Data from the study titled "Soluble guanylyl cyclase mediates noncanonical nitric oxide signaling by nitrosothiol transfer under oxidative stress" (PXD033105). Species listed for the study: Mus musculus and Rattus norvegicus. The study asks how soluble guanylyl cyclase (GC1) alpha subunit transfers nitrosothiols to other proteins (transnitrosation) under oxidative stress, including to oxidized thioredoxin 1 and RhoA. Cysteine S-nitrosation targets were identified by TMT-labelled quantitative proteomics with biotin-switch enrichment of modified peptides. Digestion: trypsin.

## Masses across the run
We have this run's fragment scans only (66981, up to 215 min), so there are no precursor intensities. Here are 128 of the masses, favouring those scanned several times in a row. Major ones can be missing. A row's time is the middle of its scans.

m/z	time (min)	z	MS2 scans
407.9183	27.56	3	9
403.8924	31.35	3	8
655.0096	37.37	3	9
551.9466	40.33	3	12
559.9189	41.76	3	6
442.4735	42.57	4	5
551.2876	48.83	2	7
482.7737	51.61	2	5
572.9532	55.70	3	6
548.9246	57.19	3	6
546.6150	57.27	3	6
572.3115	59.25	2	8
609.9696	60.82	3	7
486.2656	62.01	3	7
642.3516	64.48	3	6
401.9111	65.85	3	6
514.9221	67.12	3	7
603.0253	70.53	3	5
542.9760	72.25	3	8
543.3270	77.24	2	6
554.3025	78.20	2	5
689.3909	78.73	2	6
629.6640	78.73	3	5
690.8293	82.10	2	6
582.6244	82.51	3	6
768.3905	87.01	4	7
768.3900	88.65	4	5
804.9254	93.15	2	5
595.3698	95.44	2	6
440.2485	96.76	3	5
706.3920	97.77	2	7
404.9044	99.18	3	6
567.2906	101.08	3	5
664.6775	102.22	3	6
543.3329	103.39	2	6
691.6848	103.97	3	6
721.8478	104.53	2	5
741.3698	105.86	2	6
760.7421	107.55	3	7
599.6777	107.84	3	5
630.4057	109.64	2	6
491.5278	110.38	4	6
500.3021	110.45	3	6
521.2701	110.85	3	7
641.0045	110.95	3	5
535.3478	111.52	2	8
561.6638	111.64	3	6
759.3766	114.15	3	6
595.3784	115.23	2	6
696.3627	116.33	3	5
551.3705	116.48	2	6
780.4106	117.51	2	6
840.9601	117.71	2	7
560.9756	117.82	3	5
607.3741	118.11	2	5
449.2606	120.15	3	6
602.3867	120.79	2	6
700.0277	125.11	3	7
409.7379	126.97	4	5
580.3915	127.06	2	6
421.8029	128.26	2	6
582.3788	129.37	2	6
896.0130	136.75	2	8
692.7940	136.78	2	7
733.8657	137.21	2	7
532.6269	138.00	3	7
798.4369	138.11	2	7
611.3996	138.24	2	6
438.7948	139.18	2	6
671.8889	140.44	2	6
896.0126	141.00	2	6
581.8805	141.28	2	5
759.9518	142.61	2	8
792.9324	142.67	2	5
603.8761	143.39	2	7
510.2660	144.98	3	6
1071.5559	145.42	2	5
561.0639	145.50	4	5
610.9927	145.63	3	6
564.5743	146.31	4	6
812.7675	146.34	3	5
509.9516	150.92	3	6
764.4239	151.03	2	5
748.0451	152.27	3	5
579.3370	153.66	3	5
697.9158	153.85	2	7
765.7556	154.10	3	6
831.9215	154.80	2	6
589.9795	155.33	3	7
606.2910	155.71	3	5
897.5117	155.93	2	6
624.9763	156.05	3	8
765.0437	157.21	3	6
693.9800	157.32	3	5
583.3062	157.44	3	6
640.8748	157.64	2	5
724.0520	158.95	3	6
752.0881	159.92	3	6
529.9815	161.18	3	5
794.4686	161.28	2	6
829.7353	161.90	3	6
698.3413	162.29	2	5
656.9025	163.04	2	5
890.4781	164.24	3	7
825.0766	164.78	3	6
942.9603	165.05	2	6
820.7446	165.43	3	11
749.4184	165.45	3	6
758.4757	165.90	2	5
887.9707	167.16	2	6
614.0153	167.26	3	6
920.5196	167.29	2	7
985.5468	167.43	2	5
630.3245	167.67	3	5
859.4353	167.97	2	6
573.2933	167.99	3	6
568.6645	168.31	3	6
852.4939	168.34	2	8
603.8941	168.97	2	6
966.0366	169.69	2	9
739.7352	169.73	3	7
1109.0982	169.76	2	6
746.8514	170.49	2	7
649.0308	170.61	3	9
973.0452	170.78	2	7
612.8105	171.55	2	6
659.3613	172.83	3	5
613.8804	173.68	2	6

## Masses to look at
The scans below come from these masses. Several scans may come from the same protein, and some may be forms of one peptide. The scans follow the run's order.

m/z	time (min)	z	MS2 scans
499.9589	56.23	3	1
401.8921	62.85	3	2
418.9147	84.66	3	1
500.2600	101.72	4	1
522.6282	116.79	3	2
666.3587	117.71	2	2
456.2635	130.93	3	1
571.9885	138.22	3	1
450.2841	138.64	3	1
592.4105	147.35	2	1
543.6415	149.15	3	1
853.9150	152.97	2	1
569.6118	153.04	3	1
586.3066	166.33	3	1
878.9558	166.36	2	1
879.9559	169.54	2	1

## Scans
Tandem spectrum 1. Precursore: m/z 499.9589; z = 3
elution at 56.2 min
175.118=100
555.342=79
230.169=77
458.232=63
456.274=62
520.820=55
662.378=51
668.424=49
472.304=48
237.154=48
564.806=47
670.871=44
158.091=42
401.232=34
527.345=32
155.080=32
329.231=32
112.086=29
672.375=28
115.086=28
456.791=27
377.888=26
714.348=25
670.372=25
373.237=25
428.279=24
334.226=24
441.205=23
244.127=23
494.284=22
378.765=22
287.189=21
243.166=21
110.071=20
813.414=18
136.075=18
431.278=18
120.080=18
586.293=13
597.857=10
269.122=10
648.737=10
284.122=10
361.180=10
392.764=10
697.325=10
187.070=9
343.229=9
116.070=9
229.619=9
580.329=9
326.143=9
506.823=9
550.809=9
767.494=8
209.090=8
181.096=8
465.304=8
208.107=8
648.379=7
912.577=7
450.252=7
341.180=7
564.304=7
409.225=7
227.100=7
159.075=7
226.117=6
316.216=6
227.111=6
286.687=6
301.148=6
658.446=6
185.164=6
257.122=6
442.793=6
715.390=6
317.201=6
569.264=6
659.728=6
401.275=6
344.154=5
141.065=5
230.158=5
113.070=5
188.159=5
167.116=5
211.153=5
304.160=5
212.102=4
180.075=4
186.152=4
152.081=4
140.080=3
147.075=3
Peaks accounted for:
  175.118 y1
  555.342 b3-NH3
  230.169 whole tag
  458.232 y4
  456.274 b2-NH3
  520.820 b7²⁺
  662.378 b10²⁺
  668.424 b4-NH3
  237.154 b2²⁺
  158.091 y1-NH3
  155.080 PG internal
  112.086 immonium R-NH3
  456.791 b6²⁺
  714.348 y6
  334.226 b4-H2O²⁺
  441.205 y4-NH3
  494.284 parent-NH3³⁺
  813.414 y7
  586.293 y5
  597.857 b9²⁺
  284.122 PGE internal
  361.180 y3
  392.764 b5²⁺
  697.325 y6-NH3
  187.070 GE internal
  343.229 b4²⁺
  229.619 y4²⁺
  767.494 b5-NH3
  181.096 y3²⁺
  912.577 b6
  159.075 GE-CO internal
  226.117 QP internal
  286.687 b3²⁺
  257.122 QQ internal
  317.201 b1
  569.264 y5-NH3
  344.154 y3-NH3
  304.160 y2
Peptide: (+229.16)-SRVIVQQPGER (99%)

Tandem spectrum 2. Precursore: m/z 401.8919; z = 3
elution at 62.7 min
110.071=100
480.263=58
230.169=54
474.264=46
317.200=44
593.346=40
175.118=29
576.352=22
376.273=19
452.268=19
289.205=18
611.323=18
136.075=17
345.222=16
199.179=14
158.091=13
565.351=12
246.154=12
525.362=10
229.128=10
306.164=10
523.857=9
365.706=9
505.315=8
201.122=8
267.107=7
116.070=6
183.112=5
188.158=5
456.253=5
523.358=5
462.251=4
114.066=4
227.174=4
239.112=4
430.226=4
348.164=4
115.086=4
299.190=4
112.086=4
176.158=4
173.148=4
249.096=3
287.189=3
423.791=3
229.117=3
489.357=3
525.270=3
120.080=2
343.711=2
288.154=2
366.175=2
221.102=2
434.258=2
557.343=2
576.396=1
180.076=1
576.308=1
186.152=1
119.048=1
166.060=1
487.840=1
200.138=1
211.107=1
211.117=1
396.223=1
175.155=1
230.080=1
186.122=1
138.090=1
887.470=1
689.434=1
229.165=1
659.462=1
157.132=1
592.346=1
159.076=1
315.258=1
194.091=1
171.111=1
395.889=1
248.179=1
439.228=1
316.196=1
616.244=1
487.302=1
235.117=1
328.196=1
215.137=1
Peaks accounted for:
  110.071 immonium H
  480.263 b2
  230.169 whole tag
  474.264 y4
  317.200 b1
  593.346 b3
  175.118 y1
  452.268 a2
  289.205 a1
  611.323 y5
  136.075 immonium Y
  345.222 y3
  158.091 y1-NH3
  565.351 a3
  246.154 y2
  229.128 y2-NH3
  306.164 y5²⁺
  365.706 b4²⁺
  201.122 EV-CO internal
  267.107 HE internal
  456.253 y4-H2O
  462.251 b2-H2O
  239.112 HE-CO internal
  430.226 b5²⁺
  348.164 HEV-H2O internal
  112.086 immonium R-NH3
  249.096 HE-H2O internal
  229.117 EV internal
  366.175 HEV internal
  211.107 EV-H2O internal
  396.223 parent-H2O³⁺ iso1
  887.470 y7
  171.111 VA internal
  395.889 parent-H2O³⁺
  328.196 y3-NH3
Peptide: (+229.16)-SYIHEVAR (99%)

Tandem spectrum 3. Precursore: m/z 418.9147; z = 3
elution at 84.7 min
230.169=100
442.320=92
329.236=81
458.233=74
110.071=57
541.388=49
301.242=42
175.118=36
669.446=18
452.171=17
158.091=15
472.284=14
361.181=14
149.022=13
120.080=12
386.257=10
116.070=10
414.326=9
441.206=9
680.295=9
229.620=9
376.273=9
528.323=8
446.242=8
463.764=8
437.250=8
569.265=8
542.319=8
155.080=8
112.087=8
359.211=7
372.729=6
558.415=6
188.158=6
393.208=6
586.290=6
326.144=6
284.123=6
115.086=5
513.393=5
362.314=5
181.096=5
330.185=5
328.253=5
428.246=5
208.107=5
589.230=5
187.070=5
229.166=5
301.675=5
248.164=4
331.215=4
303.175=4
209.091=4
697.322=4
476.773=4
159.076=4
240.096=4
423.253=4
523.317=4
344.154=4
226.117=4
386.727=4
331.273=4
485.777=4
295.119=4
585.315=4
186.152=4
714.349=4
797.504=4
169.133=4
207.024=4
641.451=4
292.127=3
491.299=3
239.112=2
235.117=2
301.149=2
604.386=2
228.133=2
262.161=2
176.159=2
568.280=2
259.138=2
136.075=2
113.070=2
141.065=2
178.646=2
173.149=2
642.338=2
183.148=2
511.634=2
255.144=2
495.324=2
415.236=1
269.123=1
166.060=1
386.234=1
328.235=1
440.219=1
Against scan 1, this peptide measures about 243.13 Da lighter. Shared peaks include scan 1's y1, y3, y3²⁺, y4, y4²⁺, y5 and y6. Shifted by that mass: that scan's b6 to 669.446 (b4 here).
Peaks accounted for:
  230.169 whole tag
  442.320 b2
  329.236 b1
  458.233 y4
  541.388 b3
  301.242 a1
  175.118 y1
  669.446 b4
  158.091 y1-NH3
  361.181 y3
  414.326 a2
  441.206 y4-NH3
  229.620 y4²⁺
  569.265 y5-NH3
  155.080 PG internal
  112.087 immonium R-NH3
  586.290 y5
  284.123 PGE internal
  513.393 a3
  181.096 y3²⁺
  187.070 GE internal
  697.322 y6-NH3
  159.076 GE-CO internal
  344.154 y3-NH3
  226.117 QP internal
  714.349 y6
  797.504 b5
  641.451 a4
  228.133 VQ internal
  568.280 y5-H2O
  440.219 y4-H2O
Peptide: (+229.16)-VIVQQPGER (99%)

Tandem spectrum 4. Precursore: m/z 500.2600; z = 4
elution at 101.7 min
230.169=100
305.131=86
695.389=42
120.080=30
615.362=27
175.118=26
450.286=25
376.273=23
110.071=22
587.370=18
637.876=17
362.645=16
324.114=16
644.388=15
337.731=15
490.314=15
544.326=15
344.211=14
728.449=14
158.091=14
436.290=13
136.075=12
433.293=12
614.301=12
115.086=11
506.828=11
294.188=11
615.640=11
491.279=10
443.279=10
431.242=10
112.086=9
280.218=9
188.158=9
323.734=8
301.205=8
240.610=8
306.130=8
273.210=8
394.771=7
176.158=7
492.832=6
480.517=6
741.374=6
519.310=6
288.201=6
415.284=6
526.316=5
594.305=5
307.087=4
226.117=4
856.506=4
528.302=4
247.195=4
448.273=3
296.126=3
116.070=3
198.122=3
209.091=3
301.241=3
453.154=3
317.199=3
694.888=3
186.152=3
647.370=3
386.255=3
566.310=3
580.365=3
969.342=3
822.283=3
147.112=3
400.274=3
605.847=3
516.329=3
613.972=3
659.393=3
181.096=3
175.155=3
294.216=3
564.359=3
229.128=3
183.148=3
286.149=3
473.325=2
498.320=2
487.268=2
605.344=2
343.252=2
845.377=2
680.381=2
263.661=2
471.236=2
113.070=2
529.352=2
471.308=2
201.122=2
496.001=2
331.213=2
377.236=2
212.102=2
Peaks accounted for:
  230.169 whole tag
  305.131 y4²⁺
  695.389 b8²⁺
  120.080 immonium F
  175.118 y1
  450.286 b4²⁺
  637.876 b7²⁺
  362.645 y5²⁺
  324.114 y2
  337.731 b2²⁺
  158.091 y1-NH3
  506.828 b5²⁺
  112.086 immonium R-NH3
  240.610 y3²⁺
  307.087 y2-NH3
  296.126 y4-H2O²⁺
  386.255 b3²⁺
  580.365 b6²⁺
  969.342 y7-NH3
  822.283 y6-NH3
  294.216 b1²⁺
  498.320 b5-NH3²⁺
  496.001 parent-NH3⁴⁺
Peptide: (+229.16)-K(+229.16)SPQIFDDERC(+45.99)R (99%)

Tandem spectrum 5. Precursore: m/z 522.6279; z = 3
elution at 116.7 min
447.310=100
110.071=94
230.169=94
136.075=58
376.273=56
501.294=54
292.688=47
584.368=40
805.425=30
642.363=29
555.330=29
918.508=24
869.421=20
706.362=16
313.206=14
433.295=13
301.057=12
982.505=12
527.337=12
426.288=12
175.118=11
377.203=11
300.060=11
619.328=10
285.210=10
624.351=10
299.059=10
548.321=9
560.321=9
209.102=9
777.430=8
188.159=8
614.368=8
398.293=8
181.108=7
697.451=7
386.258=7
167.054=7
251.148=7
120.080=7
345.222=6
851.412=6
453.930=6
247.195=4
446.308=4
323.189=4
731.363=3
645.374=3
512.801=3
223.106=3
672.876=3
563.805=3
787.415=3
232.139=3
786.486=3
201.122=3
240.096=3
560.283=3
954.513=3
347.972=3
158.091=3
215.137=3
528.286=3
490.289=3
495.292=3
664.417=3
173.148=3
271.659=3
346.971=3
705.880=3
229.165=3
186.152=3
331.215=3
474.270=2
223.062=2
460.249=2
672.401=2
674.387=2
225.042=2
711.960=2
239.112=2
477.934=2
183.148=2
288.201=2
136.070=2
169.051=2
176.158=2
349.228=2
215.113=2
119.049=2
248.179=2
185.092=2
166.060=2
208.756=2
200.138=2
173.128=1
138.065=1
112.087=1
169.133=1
Peaks accounted for:
  447.310 y2
  110.071 immonium H
  230.169 whole tag
  136.075 immonium Y
  376.273 y1
  501.294 parent-CH4SO³⁺
  292.688 y3²⁺
  584.368 y3
  805.425 b5-CH4SO
  642.363 b4-CH4SO
  555.330 b3-CH4SO
  918.508 b6-CH4SO
  869.421 b5
  706.362 b4
  982.505 b6
  426.288 b2-CH4SO
  377.203 b1
  619.328 b3
  209.102 HA internal
  181.108 HA-CO internal
  697.451 y4
  251.148 LH internal
  851.412 b5-H2O
  560.283 b7²⁺
  954.513 a6
  490.289 b2
  349.228 y4²⁺
Peptide: (+229.16)-M(+15.99)LESYLHAK(+229.16) (99%)

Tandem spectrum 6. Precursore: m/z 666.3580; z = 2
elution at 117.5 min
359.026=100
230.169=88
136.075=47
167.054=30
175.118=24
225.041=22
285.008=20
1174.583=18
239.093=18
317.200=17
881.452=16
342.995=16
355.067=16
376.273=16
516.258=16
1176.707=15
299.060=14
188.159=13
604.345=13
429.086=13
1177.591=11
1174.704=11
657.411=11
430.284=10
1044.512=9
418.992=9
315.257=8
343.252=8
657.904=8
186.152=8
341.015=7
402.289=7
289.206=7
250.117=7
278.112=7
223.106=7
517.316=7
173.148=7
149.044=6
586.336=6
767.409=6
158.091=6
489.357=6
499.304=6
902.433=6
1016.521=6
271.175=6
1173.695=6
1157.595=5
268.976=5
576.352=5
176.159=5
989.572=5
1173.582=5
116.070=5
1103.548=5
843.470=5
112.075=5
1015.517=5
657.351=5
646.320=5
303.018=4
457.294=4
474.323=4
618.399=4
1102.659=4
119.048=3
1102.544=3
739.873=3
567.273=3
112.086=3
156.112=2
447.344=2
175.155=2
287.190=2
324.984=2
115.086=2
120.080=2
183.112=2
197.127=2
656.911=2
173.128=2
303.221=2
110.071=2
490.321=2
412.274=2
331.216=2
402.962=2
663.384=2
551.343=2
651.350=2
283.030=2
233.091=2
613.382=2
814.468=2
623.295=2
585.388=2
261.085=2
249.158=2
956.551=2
Peaks accounted for:
  230.169 whole tag
  136.075 immonium Y
  175.118 y1
  317.200 b1
  881.452 b6
  604.345 b4
  430.284 b2
  1044.512 b7
  402.289 a2
  289.206 a1
  517.316 b3
  586.336 b4-H2O
  767.409 b5
  158.091 y1-NH3
  499.304 b3-H2O
  902.433 y7
  1016.521 a7
  271.175 y2-NH3
  1157.595 b8
  576.352 a4
  1015.517 y8
  657.351 parent-H2O²⁺
  112.086 immonium R-NH3
  412.274 b2-H2O
Peptide: (+229.16)-SLSSYNYIR (99%)

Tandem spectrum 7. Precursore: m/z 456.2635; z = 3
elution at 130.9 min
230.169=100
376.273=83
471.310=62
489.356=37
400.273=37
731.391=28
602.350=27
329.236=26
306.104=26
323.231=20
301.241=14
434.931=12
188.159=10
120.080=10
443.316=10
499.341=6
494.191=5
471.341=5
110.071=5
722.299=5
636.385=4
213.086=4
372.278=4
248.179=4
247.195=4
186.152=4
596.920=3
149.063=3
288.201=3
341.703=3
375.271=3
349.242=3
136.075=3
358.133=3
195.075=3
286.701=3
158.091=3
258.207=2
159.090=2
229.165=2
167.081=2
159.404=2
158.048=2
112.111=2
Peaks accounted for:
  230.169 whole tag
  376.273 y1
  471.310 b3
  489.356 y2
  400.273 b2
  731.391 b5
  602.350 b4
  329.236 b1
  301.241 a1
  434.931 parent-CH4SO³⁺
  443.316 a3
  636.385 y3
  372.278 a2
Peptide: (+229.16)-VAAMEM(+15.99)LK(+229.16) (99%)

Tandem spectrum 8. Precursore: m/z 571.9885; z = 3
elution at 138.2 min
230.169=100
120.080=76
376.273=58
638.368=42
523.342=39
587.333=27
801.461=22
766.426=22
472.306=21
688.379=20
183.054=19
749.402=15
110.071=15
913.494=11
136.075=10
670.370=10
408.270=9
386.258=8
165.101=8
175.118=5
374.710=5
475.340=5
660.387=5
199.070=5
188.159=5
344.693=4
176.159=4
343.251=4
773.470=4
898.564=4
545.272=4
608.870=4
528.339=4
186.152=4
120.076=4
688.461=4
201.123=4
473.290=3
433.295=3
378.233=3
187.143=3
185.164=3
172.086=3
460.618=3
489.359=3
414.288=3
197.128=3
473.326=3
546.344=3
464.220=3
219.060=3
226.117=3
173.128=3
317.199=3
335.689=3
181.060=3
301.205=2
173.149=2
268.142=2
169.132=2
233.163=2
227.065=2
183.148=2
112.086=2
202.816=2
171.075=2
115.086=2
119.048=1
Peaks accounted for:
  230.169 whole tag
  120.080 immonium F
  376.273 y1
  638.368 y3
  523.342 y2
  587.333 b3
  801.461 b5
  766.426 y4
  472.306 b2
  688.379 b4
  749.402 y4-NH3
  913.494 y5
  670.370 b4-H2O
  374.710 y4-H2O²⁺
  660.387 a4
  344.693 b4²⁺
  773.470 a5
  473.290 K(+229.16)D internal
  335.689 b4-H2O²⁺
Peptide: NK(+229.16)DTLFQDFK(+229.16) (99%)

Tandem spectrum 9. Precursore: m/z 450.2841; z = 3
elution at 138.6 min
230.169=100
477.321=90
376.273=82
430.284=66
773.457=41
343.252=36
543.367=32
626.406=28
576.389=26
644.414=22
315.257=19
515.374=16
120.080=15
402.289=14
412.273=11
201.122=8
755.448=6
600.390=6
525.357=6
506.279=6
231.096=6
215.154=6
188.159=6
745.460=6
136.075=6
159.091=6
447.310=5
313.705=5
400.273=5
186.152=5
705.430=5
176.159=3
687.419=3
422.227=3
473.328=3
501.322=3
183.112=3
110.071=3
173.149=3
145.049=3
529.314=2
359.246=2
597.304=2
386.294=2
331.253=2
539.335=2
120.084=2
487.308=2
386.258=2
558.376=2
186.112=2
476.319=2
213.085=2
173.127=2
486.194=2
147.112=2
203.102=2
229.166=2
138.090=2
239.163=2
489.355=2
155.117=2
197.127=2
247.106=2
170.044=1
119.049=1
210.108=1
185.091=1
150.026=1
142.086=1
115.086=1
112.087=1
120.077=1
Peaks accounted for:
  230.169 whole tag
  477.321 y2
  376.273 y1
  430.284 b2
  773.457 b5
  343.252 b1
  543.367 b3
  626.406 b4-H2O
  576.389 y3
  644.414 b4
  315.257 a1
  515.374 a3
  402.289 a2
  412.273 b2-H2O
  201.122 SI internal
  755.448 b5-H2O
  525.357 b3-H2O
  231.096 TE internal
  745.460 a5
  705.430 y4
  687.419 y4-H2O
  183.112 SI-H2O internal
  359.246 y1-NH3
  558.376 y3-H2O
  213.085 TE-H2O internal
  173.127 SI-CO internal
  203.102 TE-CO internal
  239.163 y2²⁺
Peptide: (+229.16)-LSITEVTK(+229.16) (99%)

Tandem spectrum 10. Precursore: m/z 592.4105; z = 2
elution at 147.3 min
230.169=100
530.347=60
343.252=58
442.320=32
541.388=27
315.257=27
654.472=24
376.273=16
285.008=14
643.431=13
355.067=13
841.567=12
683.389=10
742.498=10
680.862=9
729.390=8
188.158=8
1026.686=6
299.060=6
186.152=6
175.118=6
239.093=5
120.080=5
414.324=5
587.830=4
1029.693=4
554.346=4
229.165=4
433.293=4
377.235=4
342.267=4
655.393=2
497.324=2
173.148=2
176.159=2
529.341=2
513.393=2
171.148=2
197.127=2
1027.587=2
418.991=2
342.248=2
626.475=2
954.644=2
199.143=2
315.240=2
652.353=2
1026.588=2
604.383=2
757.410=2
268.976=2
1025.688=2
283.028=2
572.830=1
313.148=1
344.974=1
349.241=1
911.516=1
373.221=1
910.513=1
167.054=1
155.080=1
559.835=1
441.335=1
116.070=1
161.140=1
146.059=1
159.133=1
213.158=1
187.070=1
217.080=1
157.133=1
Peaks accounted for:
  230.169 whole tag
  530.347 y3
  343.252 b1
  442.320 b2
  541.388 b3
  315.257 a1
  654.472 b4
  376.273 y1
  643.431 y4
  841.567 y6
  742.498 y5
  414.324 a2
  433.293 y2
  513.393 a3
  171.148 VV-CO internal
  626.475 a4
  199.143 VV internal
  155.080 PG internal
  213.158 VI internal
Peptide: (+229.16)-IVVIPGK(+229.16) (99%)

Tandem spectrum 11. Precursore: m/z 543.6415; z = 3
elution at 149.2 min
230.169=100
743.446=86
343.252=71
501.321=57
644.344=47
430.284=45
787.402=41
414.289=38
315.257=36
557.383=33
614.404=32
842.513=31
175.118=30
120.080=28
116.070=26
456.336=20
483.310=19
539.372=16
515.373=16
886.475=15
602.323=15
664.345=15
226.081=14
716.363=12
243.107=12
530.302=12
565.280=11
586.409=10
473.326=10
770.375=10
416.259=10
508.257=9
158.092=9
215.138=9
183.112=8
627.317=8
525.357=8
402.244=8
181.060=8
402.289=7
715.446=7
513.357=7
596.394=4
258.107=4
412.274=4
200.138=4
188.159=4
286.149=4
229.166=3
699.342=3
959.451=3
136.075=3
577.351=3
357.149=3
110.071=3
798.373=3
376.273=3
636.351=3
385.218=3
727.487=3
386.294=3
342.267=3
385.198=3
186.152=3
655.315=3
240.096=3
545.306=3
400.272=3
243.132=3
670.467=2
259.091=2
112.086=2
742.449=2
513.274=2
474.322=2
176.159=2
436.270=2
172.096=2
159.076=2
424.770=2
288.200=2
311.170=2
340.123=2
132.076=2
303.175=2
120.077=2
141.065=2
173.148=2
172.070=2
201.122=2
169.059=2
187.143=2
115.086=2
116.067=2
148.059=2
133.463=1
Peaks accounted for:
  230.169 whole tag
  343.252 b1
  787.402 y7
  315.257 a1
  557.383 b3
  842.513 b6
  175.118 y1
  456.336 b2
  539.372 b3-H2O
  602.323 y5
  716.363 y6
  243.107 ANG internal
  770.375 y7-NH3
  416.259 y3
  158.092 y1-NH3
  286.149 y2-NH3
  699.342 y6-NH3
  959.451 y9
  727.487 b5
  385.198 y7-H2O²⁺
  545.306 y4
  670.467 b4
  112.086 immonium R-NH3
  303.175 y2
Peptide: (+229.16)-LLTIGDANGEIQR (99%)

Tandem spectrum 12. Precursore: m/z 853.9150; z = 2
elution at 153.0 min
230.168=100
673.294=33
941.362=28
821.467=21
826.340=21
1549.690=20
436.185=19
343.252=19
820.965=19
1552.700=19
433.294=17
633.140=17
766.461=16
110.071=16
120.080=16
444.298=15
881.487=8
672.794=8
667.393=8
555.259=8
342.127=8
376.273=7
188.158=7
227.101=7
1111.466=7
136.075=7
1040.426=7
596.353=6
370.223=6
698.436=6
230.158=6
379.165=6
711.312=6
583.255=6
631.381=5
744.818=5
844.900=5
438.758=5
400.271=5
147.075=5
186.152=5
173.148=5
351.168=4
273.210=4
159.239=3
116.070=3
Peaks accounted for:
  230.168 whole tag
  941.362 b6
  826.340 b5
  436.185 b2
  433.294 y2
  766.461 y5
  120.080 immonium F
  881.487 y6
  667.393 y4
  555.259 a3
  376.273 y1
  1111.466 b8
  136.075 immonium Y
  1040.426 b7
  596.353 y3
  379.165 b1
  711.312 b4
  583.255 b3
  844.900 parent-H2O²⁺
  351.168 a1
Peptide: (+229.16)-C(+45.99)GFQDDVAYGK(+229.16) (99%)

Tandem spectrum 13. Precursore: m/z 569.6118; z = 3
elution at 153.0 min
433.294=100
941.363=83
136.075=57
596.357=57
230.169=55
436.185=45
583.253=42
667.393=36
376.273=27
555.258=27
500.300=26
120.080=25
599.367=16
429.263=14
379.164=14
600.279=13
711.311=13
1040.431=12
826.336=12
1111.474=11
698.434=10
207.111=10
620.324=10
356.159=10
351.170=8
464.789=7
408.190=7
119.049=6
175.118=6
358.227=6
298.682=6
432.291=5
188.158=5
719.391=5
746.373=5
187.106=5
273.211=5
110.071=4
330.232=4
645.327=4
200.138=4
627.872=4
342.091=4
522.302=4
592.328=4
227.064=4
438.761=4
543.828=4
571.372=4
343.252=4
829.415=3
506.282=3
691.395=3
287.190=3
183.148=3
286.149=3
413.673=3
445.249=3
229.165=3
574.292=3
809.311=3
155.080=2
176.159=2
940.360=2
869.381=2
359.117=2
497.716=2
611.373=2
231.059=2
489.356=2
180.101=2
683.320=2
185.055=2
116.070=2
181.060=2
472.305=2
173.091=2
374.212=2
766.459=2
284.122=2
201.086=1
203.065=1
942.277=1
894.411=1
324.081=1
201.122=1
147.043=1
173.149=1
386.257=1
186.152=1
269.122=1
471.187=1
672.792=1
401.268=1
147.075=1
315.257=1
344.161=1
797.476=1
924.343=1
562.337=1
The same neutral mass as scan 12, at another charge and at about the same time. Recurring here: scan 12's b6, b7, b8, y1, y2, y3, y4 and y5.
Peaks accounted for:
  433.294 y2
  941.363 b6
  136.075 immonium Y
  596.357 y3
  230.169 whole tag
  436.185 b2
  583.253 b3
  667.393 y4
  376.273 y1
  555.258 a3
  120.080 immonium F
  379.164 b1
  711.311 b4
  1040.431 b7
  826.336 b5
  1111.474 b8
  351.170 a1
  408.190 a2
  298.682 y3²⁺
  809.311 b5-NH3
  359.117 QDD internal
  231.059 DD internal
  683.320 a4
  766.459 y5
  203.065 DD-CO internal
  924.343 b6-NH3
Peptide: (+229.16)-C(+45.99)GFQDDVAYGK(+229.16) (99%)

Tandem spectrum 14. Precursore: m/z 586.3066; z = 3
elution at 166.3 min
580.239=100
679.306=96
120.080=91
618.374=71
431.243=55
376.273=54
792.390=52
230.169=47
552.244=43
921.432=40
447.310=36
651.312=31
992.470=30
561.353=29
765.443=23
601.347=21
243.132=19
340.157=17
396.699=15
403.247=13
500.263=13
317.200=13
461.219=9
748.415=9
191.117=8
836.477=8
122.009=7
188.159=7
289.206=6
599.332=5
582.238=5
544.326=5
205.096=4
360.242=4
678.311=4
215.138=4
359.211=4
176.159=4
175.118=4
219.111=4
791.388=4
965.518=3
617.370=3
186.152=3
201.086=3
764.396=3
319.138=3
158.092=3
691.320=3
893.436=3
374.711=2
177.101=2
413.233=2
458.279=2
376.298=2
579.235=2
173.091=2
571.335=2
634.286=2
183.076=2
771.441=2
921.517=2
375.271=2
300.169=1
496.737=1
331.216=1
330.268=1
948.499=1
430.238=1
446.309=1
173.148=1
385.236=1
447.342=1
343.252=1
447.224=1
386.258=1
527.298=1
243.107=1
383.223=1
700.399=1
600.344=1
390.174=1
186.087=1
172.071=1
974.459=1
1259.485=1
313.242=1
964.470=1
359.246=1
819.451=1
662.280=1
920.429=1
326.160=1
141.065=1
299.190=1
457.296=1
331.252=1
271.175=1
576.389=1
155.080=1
Peaks accounted for:
  580.239 b3
  679.306 b4
  120.080 immonium F
  618.374 y4
  431.243 b2
  376.273 y1
  792.390 b5
  230.169 whole tag
  552.244 a3
  921.432 b6
  447.310 y2
  651.312 a4
  992.470 b7
  561.353 y3
  765.443 y5
  601.347 y4-NH3
  243.132 LE internal
  403.247 a2
  317.200 b1
  748.415 y5-NH3
  191.117 AF-CO internal
  836.477 y6
  289.206 a1
  544.326 y3-NH3
  205.096 FG internal
  215.138 LE-CO internal
  219.111 AF internal
  965.518 y7
  201.086 EA internal
  764.396 a5
  319.138 FGN internal
  158.092 NA-CO internal
  893.436 a6
  374.711 y5-NH3²⁺
  177.101 FG-CO internal
  413.233 b2-H2O
  173.091 EA-CO internal
  183.076 EA-H2O internal
  948.499 y7-NH3
  243.107 GNA internal
  383.223 y5²⁺
  390.174 AFGN internal
  186.087 NA internal
  172.071 GN internal
  974.459 b7-H2O
  964.470 a7
  359.246 y1-NH3
  819.451 y6-NH3
  662.280 b4-NH3
Peptide: (+229.16)-SNC(+45.99)VLEAFGNAK(+229.16) (99%)

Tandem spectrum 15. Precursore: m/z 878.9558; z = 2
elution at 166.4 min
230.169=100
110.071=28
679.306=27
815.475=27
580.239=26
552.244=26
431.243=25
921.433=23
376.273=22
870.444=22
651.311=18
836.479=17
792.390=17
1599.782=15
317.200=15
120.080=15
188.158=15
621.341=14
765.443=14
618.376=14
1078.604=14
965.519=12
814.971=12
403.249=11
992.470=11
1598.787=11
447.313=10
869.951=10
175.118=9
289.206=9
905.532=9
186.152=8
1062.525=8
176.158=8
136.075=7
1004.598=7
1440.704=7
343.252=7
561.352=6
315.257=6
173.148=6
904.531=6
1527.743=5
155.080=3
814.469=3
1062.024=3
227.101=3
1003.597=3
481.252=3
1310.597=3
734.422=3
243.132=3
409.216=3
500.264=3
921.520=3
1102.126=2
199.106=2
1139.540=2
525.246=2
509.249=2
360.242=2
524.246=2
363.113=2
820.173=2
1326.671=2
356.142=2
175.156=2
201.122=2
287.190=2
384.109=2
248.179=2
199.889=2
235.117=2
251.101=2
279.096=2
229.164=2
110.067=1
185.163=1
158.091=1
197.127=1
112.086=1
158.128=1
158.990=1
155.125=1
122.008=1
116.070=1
The same neutral mass as scan 14, in a different charge state and at about the same time. Recurring here: that scan's b7, y1, y2, y3, y4, y5, y6 and y7.
Peaks accounted for:
  230.169 whole tag
  679.306 b4
  580.239 b3
  552.244 a3
  431.243 b2
  921.433 b6
  376.273 y1
  870.444 parent-NH3²⁺
  651.311 a4
  836.479 y6
  792.390 b5
  317.200 b1
  120.080 immonium F
  765.443 y5
  618.376 y4
  1078.604 y8
  965.519 y7
  403.249 a2
  992.470 b7
  447.313 y2
  869.951 parent-H2O²⁺
  289.206 a1
  1440.704 y11
  561.352 y3
  1310.597 b10
  243.132 LE internal
  1139.540 b8
  363.113 NC(+45.99)V internal
  1326.671 y10
Peptide: (+229.16)-SNC(+45.99)VLEAFGNAK(+229.16) (99%)
Probable co-eluting peptide: (+229.16)-LYDILGVPPGASENELK(+229.16)K(+229.16) [z=3] - b3 621.341, b4 734.422, b6 904.531, b7 1003.597

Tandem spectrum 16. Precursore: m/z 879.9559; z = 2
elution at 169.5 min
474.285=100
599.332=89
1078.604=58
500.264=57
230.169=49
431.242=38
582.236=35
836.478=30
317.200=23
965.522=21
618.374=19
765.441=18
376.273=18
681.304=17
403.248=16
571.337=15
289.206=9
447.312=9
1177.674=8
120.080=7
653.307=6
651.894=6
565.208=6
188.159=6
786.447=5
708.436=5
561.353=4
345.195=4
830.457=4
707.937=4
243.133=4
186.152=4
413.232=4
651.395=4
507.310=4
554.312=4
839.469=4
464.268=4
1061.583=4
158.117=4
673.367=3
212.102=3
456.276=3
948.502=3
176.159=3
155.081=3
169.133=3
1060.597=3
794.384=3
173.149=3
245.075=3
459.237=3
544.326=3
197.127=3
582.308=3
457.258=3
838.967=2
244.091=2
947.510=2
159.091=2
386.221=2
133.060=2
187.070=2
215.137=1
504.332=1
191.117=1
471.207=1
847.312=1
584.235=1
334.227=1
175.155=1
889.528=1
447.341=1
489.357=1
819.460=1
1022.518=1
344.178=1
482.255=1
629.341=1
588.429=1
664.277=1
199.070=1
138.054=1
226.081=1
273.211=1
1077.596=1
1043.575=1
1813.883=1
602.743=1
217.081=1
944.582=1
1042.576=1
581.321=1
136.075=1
Relative to scan 14, the neutral mass is about 2.00 Da heavier. Shared peaks include that scan's b2, y1, y2, y3, y4, y5, y6 and y7. Shifted by that mass: that scan's b3 to 582.236, b4 to 681.304, b5 to 794.384.
Peaks accounted for:
  1078.604 y8
  230.169 whole tag
  431.242 b2
  582.236 b3
  836.478 y6
  317.200 b1
  965.522 y7
  618.374 y4
  765.441 y5
  376.273 y1
  681.304 b4
  403.248 a2
  289.206 a1
  447.312 y2
  1177.674 y9
  120.080 immonium F
  653.307 a4
  565.208 b3-NH3
  561.353 y3
  243.133 LE internal
  413.232 b2-H2O
  1061.583 y8-NH3
  948.502 y7-NH3
  1060.597 y8-H2O
  794.384 b5
  544.326 y3-NH3
  947.510 y7-H2O
  215.137 LE-CO internal
  819.460 y6-NH3
  664.277 b4-NH3
Peptide: (+229.16)-SNC(+47.98)VLEAFGNAK(+229.16) (90%)

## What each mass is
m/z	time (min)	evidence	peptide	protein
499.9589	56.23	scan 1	(+229.16)-SRVIVQQPGER	Myo1d
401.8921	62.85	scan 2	(+229.16)-SYIHEVAR	Myo1d
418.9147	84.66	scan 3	(+229.16)-VIVQQPGER	Myo1d
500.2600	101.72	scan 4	(+229.16)-K(+229.16)SPQIFDDERC(+45.99)R	Myo1d
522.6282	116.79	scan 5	(+229.16)-M(+15.99)LESYLHAK(+229.16)	Carm1
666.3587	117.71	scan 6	(+229.16)-SLSSYNYIR	Myo1d
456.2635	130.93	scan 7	(+229.16)-VAAMEM(+15.99)LK(+229.16)	Myo1d
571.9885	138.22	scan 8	NK(+229.16)DTLFQDFK(+229.16)	Myo1d
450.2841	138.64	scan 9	(+229.16)-LSITEVTK(+229.16)	Myo1d
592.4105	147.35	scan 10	(+229.16)-IVVIPGK(+229.16)	Carm1
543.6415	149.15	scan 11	(+229.16)-LLTIGDANGEIQR	Carm1
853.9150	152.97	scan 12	(+229.16)-C(+45.99)GFQDDVAYGK(+229.16)	Myo1d
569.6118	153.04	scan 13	(+229.16)-C(+45.99)GFQDDVAYGK(+229.16)	Myo1d
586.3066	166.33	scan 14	(+229.16)-SNC(+45.99)VLEAFGNAK(+229.16)	Myo1d
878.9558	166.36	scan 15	(+229.16)-SNC(+45.99)VLEAFGNAK(+229.16)	Myo1d
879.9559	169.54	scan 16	(+229.16)-SNC(+47.98)VLEAFGNAK(+229.16)	Myo1d

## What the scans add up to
- Scans 1, 2, 3, 4, 6, 7, 8, 9, 12, 13, 14, 15 and 16: 10 peptides of Unconventional myosin-Id (Myo1d, Q63357, Rattus norvegicus). These scans cover residues 141-152, 189-199, 224-232, 523-532, 552-559, 596-607, 666-676, 738-745 and 804-811 of its 1006 residues.
- Scans 5, 10 and 11: 3 peptides of Histone-arginine methyltransferase CARM1 (Carm1, Q4AE70, Rattus norvegicus). These scans cover residues 38-50, 236-242 and 269-277 of its 651 residues.